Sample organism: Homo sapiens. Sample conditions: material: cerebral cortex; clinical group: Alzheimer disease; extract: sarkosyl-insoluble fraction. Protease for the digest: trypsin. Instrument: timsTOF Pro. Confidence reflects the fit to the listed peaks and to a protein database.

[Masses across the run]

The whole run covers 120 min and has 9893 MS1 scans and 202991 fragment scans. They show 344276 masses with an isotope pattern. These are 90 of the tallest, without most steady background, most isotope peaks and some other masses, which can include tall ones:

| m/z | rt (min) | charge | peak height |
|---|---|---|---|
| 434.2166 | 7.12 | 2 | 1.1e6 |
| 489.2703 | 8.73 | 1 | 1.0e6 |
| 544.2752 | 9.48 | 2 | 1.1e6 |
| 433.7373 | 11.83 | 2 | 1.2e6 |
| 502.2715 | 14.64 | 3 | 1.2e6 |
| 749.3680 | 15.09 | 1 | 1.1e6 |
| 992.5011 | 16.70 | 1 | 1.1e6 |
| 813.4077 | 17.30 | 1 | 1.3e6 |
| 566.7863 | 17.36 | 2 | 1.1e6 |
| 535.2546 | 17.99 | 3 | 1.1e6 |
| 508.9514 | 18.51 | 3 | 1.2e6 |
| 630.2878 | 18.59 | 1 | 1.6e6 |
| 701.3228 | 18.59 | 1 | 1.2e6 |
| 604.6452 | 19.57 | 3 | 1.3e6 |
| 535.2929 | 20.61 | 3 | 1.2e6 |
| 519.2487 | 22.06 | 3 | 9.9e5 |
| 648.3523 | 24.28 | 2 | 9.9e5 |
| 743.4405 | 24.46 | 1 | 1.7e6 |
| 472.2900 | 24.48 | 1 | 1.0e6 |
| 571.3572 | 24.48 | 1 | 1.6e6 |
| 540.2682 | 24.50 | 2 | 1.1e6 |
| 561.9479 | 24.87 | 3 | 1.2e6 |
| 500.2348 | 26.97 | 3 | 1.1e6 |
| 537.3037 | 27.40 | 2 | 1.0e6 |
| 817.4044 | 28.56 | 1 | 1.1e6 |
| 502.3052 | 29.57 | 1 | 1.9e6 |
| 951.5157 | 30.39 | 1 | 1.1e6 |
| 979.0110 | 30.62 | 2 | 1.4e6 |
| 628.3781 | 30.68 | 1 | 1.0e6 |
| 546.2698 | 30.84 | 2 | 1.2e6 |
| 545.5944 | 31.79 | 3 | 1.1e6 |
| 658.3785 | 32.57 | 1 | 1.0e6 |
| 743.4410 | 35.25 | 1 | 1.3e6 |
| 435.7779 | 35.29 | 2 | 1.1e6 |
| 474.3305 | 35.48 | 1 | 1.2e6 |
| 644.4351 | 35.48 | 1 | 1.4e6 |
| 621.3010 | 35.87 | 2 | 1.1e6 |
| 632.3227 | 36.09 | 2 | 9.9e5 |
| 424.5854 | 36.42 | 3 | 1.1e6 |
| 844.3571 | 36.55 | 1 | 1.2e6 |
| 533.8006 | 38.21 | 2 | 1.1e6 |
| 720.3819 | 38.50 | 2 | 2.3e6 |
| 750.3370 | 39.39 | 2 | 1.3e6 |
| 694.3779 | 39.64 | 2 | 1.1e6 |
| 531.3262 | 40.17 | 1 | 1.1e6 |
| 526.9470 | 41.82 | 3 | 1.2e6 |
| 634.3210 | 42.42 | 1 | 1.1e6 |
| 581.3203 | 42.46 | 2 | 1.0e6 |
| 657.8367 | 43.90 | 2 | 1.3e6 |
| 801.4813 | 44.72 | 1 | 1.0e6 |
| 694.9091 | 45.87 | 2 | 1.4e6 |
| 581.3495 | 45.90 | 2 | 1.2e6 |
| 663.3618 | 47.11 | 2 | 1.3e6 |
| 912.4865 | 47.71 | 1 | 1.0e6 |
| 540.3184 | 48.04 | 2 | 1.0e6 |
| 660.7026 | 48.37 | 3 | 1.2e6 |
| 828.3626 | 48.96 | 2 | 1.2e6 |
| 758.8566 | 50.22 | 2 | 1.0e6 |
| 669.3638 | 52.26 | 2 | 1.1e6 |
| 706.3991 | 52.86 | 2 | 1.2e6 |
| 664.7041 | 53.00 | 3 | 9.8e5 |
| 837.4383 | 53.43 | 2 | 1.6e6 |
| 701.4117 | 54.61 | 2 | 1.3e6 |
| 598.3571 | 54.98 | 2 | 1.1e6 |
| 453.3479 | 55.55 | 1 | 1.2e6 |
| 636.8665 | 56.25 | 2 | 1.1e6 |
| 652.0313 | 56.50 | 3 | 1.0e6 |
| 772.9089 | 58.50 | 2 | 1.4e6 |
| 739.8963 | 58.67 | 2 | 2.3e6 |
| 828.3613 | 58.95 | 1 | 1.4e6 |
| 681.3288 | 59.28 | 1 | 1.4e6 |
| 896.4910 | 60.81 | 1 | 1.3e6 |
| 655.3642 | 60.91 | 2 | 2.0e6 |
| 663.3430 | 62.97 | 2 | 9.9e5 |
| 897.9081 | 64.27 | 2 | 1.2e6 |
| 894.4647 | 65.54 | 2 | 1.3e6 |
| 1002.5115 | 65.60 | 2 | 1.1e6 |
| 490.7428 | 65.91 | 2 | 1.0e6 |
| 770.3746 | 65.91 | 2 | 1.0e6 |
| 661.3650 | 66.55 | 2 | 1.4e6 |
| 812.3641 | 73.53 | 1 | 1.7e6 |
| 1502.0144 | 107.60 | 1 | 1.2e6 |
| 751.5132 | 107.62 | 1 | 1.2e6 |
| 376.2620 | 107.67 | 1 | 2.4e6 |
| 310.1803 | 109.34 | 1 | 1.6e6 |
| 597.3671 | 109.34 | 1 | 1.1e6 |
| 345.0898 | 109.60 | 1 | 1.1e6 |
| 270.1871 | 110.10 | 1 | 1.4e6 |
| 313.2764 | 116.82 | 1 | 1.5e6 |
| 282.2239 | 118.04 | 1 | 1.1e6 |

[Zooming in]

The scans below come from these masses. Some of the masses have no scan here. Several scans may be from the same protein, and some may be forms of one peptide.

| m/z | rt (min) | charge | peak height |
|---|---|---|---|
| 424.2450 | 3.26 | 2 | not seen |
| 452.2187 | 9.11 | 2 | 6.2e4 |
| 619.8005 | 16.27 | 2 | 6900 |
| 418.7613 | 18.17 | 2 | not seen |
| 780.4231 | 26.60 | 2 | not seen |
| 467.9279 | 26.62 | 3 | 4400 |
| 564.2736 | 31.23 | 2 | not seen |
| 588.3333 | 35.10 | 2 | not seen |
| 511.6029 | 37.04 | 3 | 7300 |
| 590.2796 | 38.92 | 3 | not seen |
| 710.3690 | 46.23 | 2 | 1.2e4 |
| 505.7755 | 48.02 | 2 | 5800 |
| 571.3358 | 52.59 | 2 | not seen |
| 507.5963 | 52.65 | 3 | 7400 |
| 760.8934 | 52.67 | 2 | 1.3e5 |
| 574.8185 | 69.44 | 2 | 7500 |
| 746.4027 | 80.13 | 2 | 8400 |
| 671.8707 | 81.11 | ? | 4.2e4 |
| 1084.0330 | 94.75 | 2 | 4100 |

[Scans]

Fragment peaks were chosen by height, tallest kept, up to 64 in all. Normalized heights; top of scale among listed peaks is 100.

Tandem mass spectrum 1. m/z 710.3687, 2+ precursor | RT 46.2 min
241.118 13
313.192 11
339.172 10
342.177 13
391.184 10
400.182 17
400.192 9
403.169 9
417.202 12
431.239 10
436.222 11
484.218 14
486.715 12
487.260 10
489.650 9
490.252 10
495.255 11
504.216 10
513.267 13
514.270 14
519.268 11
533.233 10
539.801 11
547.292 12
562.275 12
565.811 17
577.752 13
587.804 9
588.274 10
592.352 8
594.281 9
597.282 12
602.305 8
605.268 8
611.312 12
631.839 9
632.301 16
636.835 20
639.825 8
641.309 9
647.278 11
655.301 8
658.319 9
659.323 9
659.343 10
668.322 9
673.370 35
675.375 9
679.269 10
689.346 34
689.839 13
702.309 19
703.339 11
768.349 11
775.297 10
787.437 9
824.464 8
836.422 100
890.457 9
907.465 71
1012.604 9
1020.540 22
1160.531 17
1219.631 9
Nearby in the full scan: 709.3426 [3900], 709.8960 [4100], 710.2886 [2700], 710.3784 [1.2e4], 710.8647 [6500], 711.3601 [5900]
Candidate: AEAQLAYELQGAR, 0.99
Ions assigned:
400.182 → b_4
431.239 → y_4
495.255 → b_5-18
513.267 → b_5
565.811 → y_10-18(2+)
673.370 → y_6
836.422 → y_7
907.465 → y_8
1020.540 → y_9
1219.631 → y_11

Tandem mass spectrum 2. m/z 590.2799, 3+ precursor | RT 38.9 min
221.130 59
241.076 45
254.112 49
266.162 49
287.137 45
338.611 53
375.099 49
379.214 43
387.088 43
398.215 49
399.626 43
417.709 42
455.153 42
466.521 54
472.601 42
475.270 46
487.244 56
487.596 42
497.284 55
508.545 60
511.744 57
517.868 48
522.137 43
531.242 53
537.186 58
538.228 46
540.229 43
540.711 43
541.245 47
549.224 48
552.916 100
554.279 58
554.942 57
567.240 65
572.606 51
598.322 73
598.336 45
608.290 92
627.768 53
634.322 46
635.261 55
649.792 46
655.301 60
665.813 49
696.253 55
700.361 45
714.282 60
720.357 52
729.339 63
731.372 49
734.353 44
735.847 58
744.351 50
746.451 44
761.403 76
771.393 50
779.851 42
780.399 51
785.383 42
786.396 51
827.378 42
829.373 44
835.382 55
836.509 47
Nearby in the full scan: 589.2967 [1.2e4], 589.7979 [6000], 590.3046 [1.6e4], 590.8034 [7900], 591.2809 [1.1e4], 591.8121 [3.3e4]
Candidate: LPC[Propionamide]TFNSC[Propionamide]YTVNHK, 0.90
Ions assigned:
266.162 → y_2-18
398.215 → y_3
497.284 → y_4
511.744 → y_8(2+)
598.336 → y_5
729.339 → b_6-18
761.403 → y_6
779.851 → y_12(2+)

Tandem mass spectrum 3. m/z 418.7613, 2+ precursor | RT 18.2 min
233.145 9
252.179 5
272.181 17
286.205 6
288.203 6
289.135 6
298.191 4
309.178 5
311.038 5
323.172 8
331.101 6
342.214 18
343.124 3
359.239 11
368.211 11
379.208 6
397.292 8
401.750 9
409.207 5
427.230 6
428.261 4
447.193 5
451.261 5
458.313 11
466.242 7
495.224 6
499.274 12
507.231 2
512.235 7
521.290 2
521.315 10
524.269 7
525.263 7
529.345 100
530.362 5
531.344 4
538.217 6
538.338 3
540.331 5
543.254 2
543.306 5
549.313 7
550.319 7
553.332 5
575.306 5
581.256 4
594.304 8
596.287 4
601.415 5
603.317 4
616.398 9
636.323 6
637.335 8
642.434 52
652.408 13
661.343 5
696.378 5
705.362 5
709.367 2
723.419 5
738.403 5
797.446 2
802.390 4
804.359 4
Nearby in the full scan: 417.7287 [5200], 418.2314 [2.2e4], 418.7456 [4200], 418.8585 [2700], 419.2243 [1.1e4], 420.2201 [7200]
Candidate: GHIAVALR, 0.98
Ions assigned:
288.203 → y_2
342.214 → y_3-17
359.239 → y_3
379.208 → b_4
458.313 → y_4
521.315 → a_6
529.345 → y_5
549.313 → b_6
642.434 → y_6

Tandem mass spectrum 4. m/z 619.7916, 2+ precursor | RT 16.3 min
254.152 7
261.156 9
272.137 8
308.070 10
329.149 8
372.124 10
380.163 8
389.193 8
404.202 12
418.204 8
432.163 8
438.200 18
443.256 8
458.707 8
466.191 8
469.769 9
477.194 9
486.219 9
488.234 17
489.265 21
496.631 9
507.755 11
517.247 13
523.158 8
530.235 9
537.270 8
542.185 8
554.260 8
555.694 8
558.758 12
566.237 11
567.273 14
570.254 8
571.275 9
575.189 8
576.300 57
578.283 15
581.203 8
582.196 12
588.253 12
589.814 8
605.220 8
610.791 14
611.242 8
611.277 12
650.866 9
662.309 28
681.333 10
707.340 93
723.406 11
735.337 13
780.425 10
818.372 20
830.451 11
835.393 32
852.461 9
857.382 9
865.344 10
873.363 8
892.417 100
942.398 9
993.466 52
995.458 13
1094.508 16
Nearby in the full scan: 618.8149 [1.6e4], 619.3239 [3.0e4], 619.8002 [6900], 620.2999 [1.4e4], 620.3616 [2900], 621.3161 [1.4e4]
Candidate: SGTTGQMSDLNK, 0.99
Ions assigned:
261.156 → y_2
329.149 → b_4-18
418.204 → y_7(2+)
438.200 → y_8-17(2+)
488.234 → y_9-18(2+)
489.265 → y_4
567.273 → y_11-18(2+)
576.300 → y_5
610.791 → p-18(2+)
611.277 → p-17(2+)
707.340 → y_6
818.372 → y_7-17
835.393 → y_7
865.344 → b_9
892.417 → y_8
993.466 → y_9
1094.508 → y_10

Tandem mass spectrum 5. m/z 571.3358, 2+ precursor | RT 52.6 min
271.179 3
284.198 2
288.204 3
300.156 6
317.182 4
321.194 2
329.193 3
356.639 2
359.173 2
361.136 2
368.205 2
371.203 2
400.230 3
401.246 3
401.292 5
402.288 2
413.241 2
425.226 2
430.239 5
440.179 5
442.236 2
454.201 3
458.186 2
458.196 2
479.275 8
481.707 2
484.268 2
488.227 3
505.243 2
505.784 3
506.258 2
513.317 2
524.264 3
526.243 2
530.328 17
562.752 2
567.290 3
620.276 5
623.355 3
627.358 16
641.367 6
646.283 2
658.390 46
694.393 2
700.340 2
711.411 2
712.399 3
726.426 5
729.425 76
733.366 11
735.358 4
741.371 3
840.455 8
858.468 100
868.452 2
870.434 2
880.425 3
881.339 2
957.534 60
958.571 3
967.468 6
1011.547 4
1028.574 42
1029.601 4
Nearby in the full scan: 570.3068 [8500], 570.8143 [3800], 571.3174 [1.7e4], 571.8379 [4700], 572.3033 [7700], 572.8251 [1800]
Candidate: IAVEAQEILR, 0.99
Ions assigned:
271.179 → y_2-17
284.198 → b_3
288.204 → y_2
300.156 → internal AVE
401.292 → y_3
413.241 → b_4
458.186 → internal EAQE
479.275 → y_8(2+)
484.268 → b_5
505.784 → y_9-18(2+)
530.328 → y_4
641.367 → y_5-17
658.390 → y_5
711.411 → y_6-18
712.399 → y_6-17
729.425 → y_6
741.371 → b_7
840.455 → y_7-18
858.468 → y_7
957.534 → y_8
1011.547 → y_9-17
1028.574 → y_9

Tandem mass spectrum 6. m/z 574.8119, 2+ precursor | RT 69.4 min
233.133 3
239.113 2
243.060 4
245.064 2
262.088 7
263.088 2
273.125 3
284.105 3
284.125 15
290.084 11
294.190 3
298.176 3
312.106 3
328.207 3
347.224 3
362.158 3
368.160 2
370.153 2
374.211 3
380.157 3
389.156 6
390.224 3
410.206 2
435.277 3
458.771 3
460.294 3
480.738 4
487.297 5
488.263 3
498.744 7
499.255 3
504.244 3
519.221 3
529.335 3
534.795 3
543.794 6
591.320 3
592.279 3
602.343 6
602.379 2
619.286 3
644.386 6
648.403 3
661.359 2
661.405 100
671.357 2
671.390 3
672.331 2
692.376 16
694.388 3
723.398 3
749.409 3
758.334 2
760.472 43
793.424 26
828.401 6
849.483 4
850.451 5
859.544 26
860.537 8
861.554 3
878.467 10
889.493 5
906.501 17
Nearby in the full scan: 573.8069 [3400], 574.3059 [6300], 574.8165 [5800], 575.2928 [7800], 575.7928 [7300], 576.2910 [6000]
Candidate: DC[Propionamide]VVPYLLR, 0.90
Ions assigned:
262.088 → a_2
290.084 → b_2
374.211 → internal PYL
389.156 → b_3
487.297 → internal PYLL
644.386 → y_5-17
661.405 → y_5
760.472 → y_6
859.544 → y_7

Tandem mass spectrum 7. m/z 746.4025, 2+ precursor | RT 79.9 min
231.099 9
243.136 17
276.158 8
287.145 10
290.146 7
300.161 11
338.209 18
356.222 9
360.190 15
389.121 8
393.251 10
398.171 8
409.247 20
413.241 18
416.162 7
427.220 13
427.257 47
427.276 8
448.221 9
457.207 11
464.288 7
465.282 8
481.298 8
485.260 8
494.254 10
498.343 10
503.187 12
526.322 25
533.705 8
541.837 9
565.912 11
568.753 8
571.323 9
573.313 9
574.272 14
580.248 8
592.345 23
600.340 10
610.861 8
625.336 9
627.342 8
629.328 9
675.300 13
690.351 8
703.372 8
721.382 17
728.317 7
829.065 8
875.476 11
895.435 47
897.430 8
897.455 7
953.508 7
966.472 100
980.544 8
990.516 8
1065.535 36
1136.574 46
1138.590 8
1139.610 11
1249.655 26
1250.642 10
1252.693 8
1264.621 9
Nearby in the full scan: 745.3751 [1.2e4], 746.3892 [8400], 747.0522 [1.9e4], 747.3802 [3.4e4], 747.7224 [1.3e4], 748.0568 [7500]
Candidate: ELLAVAC[Propionamide]EQFLGK, 0.99
Ions assigned:
243.136 → b_2
338.209 → b_3-18
356.222 → b_3
409.247 → b_4-18
427.257 → b_4
448.221 → y_7(2+)
464.288 → y_4
526.322 → b_5
592.345 → y_5
625.336 → y_11(2+)
703.372 → y_6-18
721.382 → y_6
895.435 → y_7
966.472 → y_8
1065.535 → y_9
1136.574 → y_10
1249.655 → y_11

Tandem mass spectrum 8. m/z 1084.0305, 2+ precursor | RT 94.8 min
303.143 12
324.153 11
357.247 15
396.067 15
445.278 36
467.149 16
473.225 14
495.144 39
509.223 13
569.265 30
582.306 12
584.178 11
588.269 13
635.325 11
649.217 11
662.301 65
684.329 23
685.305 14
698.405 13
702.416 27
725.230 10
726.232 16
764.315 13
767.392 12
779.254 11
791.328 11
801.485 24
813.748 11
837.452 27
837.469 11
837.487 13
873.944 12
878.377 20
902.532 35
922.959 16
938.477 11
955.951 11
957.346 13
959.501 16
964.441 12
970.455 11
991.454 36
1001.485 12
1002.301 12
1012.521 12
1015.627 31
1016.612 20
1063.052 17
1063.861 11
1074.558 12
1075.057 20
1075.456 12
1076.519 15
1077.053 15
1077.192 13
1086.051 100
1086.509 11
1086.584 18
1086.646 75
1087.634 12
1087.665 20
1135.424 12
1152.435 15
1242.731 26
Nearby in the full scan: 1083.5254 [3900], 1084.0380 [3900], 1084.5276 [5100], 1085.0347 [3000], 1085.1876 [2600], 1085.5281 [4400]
Candidate: C[Trioxidation]EDVETAEGVALTVTGVAQVK, 0.85
Ions assigned:
396.067 → b_3
445.278 → y_4
495.144 → b_4
702.416 → y_7
725.230 → b_6
801.485 → y_8
902.532 → y_9
1015.627 → y_10
1086.646 → y_11
1152.435 → b_11
1242.731 → y_13

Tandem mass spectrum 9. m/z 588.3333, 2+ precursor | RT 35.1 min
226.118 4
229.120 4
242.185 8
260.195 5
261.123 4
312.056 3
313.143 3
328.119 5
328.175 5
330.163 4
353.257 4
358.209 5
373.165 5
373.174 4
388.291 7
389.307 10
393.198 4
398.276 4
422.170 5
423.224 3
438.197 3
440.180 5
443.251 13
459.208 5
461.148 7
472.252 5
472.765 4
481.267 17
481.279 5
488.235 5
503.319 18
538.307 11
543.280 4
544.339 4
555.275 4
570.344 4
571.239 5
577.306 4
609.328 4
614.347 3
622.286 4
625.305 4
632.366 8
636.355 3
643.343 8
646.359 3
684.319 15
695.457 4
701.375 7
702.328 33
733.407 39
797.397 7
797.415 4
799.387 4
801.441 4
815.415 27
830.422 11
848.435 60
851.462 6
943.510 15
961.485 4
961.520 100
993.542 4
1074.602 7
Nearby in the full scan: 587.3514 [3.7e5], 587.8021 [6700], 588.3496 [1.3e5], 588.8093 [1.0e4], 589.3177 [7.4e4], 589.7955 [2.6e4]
Candidate: TLLDTEDKLK, 0.99
Ions assigned:
229.120 → internal LD
242.185 → y_2-18
260.195 → y_2
330.163 → internal LDT
358.209 → y_6-18(2+)
373.174 → internal EDK
388.291 → y_3
443.251 → b_4
459.208 → internal LDTE
461.148 → internal DTED
472.252 → y_8-18(2+)
481.267 → y_8(2+)
503.319 → y_4
614.347 → y_5-18
632.366 → y_5
733.407 → y_6
830.422 → y_7-18
848.435 → y_7
943.510 → y_8-18
961.520 → y_8
1074.602 → y_9

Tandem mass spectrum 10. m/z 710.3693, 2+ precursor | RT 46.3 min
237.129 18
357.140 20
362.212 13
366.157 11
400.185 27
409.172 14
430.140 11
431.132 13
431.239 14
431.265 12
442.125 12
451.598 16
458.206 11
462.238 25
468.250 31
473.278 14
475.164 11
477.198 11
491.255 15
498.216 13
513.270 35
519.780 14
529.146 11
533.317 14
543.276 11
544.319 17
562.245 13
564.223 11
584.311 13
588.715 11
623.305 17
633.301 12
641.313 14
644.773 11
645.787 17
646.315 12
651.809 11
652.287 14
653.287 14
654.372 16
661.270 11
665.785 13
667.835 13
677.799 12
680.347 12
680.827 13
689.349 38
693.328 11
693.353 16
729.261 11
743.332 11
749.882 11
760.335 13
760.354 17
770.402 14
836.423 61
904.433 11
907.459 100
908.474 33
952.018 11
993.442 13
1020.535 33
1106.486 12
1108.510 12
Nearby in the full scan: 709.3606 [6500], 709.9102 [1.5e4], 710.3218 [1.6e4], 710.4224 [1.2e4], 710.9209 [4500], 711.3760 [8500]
Same precursor as scan 1 and at about the same time. The peaks in common include that scan's b_4, b_5, y_4, y_7, y_8 and y_9.
Candidate: AEAQLAYELQGAR, 0.75
Ions assigned:
400.185 → b_4
431.239 → y_4
513.270 → b_5
544.319 → y_5
584.311 → b_6
836.423 → y_7
907.459 → y_8
1020.535 → y_9

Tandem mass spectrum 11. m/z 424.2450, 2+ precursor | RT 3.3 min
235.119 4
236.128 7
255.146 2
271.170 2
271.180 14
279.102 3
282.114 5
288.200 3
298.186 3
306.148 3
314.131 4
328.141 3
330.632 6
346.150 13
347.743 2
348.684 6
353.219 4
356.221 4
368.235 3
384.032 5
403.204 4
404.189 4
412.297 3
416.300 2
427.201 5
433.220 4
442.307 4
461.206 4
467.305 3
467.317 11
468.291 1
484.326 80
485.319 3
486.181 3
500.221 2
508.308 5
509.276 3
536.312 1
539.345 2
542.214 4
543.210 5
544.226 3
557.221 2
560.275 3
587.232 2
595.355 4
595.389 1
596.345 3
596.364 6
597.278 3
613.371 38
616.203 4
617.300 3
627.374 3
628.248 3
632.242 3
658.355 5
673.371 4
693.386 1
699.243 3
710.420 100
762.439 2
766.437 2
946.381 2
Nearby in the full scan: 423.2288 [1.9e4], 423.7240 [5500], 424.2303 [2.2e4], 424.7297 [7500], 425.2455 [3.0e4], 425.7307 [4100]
Candidate: HPEPVIR, 0.99
Ions assigned:
235.119 → b_2
271.180 → y_2-17
288.200 → y_2
298.186 → y_5-18(2+)
346.150 → b_3-18
433.220 → a_4
461.206 → b_4
467.305 → y_4-17
484.326 → y_4
536.312 → internal PEPVI
560.275 → b_5
595.355 → y_5-18
596.345 → y_5-17
613.371 → y_5
673.371 → b_6
693.386 → y_6-17
710.420 → y_6

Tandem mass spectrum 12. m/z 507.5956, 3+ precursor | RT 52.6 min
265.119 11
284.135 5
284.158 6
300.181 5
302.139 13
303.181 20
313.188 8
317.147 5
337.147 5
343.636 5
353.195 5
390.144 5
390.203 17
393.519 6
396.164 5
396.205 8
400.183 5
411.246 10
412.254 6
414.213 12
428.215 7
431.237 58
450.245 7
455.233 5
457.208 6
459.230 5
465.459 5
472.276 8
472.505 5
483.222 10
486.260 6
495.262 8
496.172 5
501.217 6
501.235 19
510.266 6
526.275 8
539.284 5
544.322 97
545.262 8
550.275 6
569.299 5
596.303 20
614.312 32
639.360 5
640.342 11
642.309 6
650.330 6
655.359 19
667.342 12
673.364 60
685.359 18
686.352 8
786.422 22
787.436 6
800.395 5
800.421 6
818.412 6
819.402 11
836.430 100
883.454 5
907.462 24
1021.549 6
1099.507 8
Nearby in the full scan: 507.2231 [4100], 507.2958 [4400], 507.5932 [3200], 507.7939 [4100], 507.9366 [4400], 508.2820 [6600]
Against scan 1, the neutral mass is about 101.04 Da heavier. The peaks in common include scan 1's y_4, y_6, y_7 and y_8. Moved by the same mass: that scan's b_4 to 501.235 (b_5 here), b_5 to 614.312 (b_6 here).
Candidate: TAEAQLAYELQGAR, 0.99
Ions assigned:
302.139 → b_3
303.181 → y_3
313.188 → internal AQL
400.183 → internal AEAQ
414.213 → y_4-17
428.215 → internal ELQG
431.237 → y_4
483.222 → b_5-18
501.235 → b_5
544.322 → y_5
596.303 → b_6-18
614.312 → b_6
655.359 → y_6-18
667.342 → b_7-18
673.364 → y_6
685.359 → b_7
818.412 → y_7-18
819.402 → y_7-17
836.430 → y_7
907.462 → y_8

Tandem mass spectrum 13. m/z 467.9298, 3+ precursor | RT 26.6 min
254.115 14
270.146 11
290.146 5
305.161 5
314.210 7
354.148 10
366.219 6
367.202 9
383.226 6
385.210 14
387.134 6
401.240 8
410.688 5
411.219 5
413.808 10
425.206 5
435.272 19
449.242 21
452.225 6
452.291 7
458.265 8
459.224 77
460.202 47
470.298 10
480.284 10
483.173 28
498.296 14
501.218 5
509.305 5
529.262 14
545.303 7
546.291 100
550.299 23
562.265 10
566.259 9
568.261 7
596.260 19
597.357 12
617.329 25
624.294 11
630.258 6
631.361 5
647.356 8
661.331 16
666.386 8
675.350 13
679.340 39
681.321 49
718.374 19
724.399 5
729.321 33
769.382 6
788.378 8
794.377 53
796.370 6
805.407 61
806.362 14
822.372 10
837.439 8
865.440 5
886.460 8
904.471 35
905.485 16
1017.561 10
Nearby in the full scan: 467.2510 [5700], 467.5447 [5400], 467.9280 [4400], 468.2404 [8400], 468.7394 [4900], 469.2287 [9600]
Candidate: PSSLLVSTAPHHR, 0.99
Ions assigned:
254.115 → b_3-18
270.146 → internal TAP
314.210 → internal SLL
367.202 → b_4-18
385.210 → b_4
401.240 → internal SSLL
449.242 → y_3
470.298 → a_5
480.284 → b_5-18
498.296 → b_5
529.262 → y_4-17
546.291 → y_4
597.357 → b_6
617.329 → y_5
666.386 → b_7-18
718.374 → y_6
788.378 → y_7-17
805.407 → y_7
886.460 → y_8-18
904.471 → y_8
1017.561 → y_9

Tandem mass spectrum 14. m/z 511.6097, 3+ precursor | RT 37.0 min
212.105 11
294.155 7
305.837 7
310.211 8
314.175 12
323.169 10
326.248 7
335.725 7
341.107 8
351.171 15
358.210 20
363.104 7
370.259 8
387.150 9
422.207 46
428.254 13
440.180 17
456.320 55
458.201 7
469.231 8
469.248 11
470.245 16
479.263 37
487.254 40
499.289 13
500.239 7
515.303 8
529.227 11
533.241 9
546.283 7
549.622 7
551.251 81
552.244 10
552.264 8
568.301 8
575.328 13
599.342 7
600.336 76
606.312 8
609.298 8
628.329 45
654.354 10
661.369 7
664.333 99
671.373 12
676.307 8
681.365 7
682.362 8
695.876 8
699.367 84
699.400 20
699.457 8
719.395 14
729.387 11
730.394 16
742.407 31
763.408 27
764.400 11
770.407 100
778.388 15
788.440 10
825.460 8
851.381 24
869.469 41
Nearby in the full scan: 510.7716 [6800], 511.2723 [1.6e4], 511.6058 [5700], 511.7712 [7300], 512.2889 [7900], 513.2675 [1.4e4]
Candidate: KIGEAEAAVIEAM[Oxidation]GK, 0.99
Ions assigned:
314.175 → internal IEA
351.171 → y_3
358.210 → y_4-64
387.150 → internal GEAE
422.207 → y_4
428.254 → b_4
487.254 → y_5-64
499.289 → b_5
533.241 → y_5-18
551.251 → y_5
600.336 → a_6
609.298 → y_12-17(2+)
628.329 → b_6
664.333 → y_6
671.373 → a_7
681.365 → b_7-18
699.367 → b_7
742.407 → a_8
763.408 → y_7
770.407 → b_8
869.469 → b_9

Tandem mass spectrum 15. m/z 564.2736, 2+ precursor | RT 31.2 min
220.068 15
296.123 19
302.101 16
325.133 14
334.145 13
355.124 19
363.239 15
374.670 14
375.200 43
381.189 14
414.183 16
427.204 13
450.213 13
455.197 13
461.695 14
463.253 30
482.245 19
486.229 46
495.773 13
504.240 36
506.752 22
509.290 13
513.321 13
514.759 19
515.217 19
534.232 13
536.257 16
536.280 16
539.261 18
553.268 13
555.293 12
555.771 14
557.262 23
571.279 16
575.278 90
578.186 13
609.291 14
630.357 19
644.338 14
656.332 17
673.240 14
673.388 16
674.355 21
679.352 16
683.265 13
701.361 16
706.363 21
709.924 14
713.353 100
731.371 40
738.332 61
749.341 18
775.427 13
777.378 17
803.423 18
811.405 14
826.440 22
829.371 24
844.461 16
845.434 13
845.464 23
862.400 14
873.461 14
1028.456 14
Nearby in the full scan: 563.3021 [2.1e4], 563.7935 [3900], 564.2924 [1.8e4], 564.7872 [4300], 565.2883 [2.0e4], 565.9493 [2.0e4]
Candidate: DAD[Dehydrated]IGVAEAER, 0.35 or D[Dehydrated]ADIGVAEAER, 0.30 or DADIGVAE[Dehydrated]AER, 0.05
The fragments leave the site open.
Ions assigned (top candidate):
375.200 → y_3
486.229 → y_4-18
504.240 → y_4
506.752 → y_10(2+)
553.268 → b_6
557.262 → y_5-18
575.278 → y_5
656.332 → y_6-18
674.355 → y_6
713.353 → y_7-18
731.371 → y_7
826.440 → y_8-18
844.461 → y_8

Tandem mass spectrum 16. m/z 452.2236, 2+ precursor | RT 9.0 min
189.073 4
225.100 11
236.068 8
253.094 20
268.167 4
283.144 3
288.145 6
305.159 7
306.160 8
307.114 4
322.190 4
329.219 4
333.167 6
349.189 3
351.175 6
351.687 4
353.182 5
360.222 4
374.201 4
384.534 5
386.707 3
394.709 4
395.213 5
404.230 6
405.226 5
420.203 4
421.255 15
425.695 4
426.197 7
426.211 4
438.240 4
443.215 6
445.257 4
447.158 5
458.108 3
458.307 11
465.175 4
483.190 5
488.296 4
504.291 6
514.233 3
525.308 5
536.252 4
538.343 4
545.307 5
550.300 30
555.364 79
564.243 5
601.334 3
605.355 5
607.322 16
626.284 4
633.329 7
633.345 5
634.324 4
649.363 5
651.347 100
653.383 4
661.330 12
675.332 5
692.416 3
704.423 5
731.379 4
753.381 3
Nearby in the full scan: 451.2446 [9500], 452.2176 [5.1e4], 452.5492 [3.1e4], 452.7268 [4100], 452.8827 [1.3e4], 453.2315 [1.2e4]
Candidate: DHTEVFR, 0.99
Ions assigned:
225.100 → a_2
253.094 → b_2
305.159 → y_2-17
322.190 → y_2
394.709 → y_6(2+)
404.230 → y_3-17
421.255 → y_3
443.215 → p-18(2+)
465.175 → b_4-18
483.190 → b_4
550.300 → y_4
564.243 → b_5-18
633.329 → y_5-18
634.324 → y_5-17
651.347 → y_5

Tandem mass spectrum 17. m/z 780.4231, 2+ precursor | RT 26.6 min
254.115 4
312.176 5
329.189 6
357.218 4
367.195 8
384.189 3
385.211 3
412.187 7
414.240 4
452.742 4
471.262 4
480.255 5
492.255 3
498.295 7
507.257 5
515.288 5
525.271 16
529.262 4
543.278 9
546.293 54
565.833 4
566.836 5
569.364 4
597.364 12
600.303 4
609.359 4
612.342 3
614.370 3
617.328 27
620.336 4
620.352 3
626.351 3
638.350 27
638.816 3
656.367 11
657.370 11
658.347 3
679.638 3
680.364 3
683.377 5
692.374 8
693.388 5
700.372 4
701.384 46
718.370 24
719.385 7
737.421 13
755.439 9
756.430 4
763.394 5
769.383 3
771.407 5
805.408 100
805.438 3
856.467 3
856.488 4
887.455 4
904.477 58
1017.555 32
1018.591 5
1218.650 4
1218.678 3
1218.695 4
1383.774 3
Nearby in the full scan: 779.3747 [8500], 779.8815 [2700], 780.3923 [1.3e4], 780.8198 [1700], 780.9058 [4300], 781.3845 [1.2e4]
Compared with scan 13, this peptide measures about 158.06 Da heavier. Recurring here: that scan's y_4, y_5, y_6, y_7, y_8 and y_9. Moved by the same mass: scan 13's b_4 to 543.278 (b_6 here), b_5 to 656.367 (b_7 here), b_6 to 755.439 (b_8 here).
Candidate: GTPSSLLVSTAPHHR, 0.99
Ions assigned:
312.176 → y_2
385.211 → internal PSSL
412.187 → b_5-18
452.742 → y_8(2+)
498.295 → internal PSSLL
525.271 → b_6-18
529.262 → y_4-17
543.278 → b_6
546.293 → y_4
565.833 → y_10(2+)
597.364 → internal PSSLLV
600.303 → y_5-17
617.328 → y_5
638.350 → b_7-18
656.367 → b_7
692.374 → y_13-18(2+)
700.372 → y_6-18
701.384 → y_13(2+)
718.370 → y_6
737.421 → b_8-18
755.439 → b_8
771.407 → p-18(2+)
805.408 → y_7
887.455 → y_8-17
904.477 → y_8
1017.555 → y_9
1383.774 → y_13-18

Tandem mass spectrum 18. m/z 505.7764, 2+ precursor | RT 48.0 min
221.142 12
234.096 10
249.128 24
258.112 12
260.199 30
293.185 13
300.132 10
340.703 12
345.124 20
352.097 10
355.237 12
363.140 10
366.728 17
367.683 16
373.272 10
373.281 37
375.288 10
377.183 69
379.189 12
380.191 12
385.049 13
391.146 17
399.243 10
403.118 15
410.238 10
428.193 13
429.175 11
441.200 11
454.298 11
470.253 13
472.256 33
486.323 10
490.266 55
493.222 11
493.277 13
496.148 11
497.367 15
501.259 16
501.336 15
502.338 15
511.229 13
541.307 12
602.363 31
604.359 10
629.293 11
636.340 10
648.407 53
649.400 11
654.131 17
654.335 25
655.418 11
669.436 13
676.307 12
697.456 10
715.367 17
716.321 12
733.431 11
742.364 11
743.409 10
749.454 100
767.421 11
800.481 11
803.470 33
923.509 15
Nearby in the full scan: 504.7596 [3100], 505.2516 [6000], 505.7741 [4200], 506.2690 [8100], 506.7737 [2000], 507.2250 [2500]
Candidate: SC[Propionamide]TFQLLK, 0.99
Ions assigned:
260.199 → y_2
345.124 → b_3-18
355.237 → internal QLL
363.140 → b_3
373.281 → y_3
377.183 → internal TFQ
490.266 → internal TFQL
501.336 → y_4
648.407 → y_5
749.454 → y_6
923.509 → y_7

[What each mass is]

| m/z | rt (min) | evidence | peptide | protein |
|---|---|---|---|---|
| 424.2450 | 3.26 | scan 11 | HPEPVIR | SBF1 |
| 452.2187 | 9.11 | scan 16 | DHTEVFR | SBF1 |
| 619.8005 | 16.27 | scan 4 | SGTTGQMSDLNK | PI4KA |
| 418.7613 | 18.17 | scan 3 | GHIAVALR | PI4KA |
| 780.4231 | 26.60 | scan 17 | GTPSSLLVSTAPHHR | SBF1 |
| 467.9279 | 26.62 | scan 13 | PSSLLVSTAPHHR | SBF1 |
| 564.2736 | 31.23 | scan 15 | DAD[Dehydrated]IGVAEAER (only a guess) | FLOT2, if the peptide is right |
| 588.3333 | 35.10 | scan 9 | TLLDTEDKLK | CLIP1 |
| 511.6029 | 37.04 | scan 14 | KIGEAEAAVIEAM[Oxidation]GK | FLOT2 |
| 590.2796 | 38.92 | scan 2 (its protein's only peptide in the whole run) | LPC[Propionamide]TFNSC[Propionamide]YTVNHK | SCN2B (rests on one peptide) |
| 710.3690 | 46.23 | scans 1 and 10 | AEAQLAYELQGAR | FLOT2 |
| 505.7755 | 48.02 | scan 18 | SC[Propionamide]TFQLLK | SBF1 |
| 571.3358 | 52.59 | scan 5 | IAVEAQEILR | FLOT2 |
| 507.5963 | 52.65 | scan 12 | TAEAQLAYELQGAR | FLOT2 |
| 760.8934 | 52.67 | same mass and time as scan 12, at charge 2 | TAEAQLAYELQGAR | FLOT2 |
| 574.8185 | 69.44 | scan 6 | DC[Propionamide]VVPYLLR | PI4KA |
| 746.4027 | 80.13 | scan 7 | ELLAVAC[Propionamide]EQFLGK | FLOT2 |
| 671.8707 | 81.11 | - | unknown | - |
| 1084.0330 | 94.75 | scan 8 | C[Trioxidation]EDVETAEGVALTVTGVAQVK | FLOT2 |

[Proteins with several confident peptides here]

- Scans 1, 5, 7, 8, 12 and 14: 6 peptides of Flotillin-2 (FLOT2, Q14254). These scans cover residues 56-76, 82-94, 234-247, 268-277 and 321-335 of its 428 residues. Scans 10 and 15 may belong here too.
- Scans 3, 4 and 6: 3 peptides of Phosphatidylinositol 4-kinase alpha (PI4KA, P42356). These scans cover residues 94-102, 621-628 and 1160-1171 of its 2102 residues.
- Scans 11, 13, 16, 17 and 18: 5 peptides of Myotubularin-related protein 5 (SBF1, O95248). These scans cover residues 141-147, 393-399, 986-993 and 1693-1707 of its 1868 residues.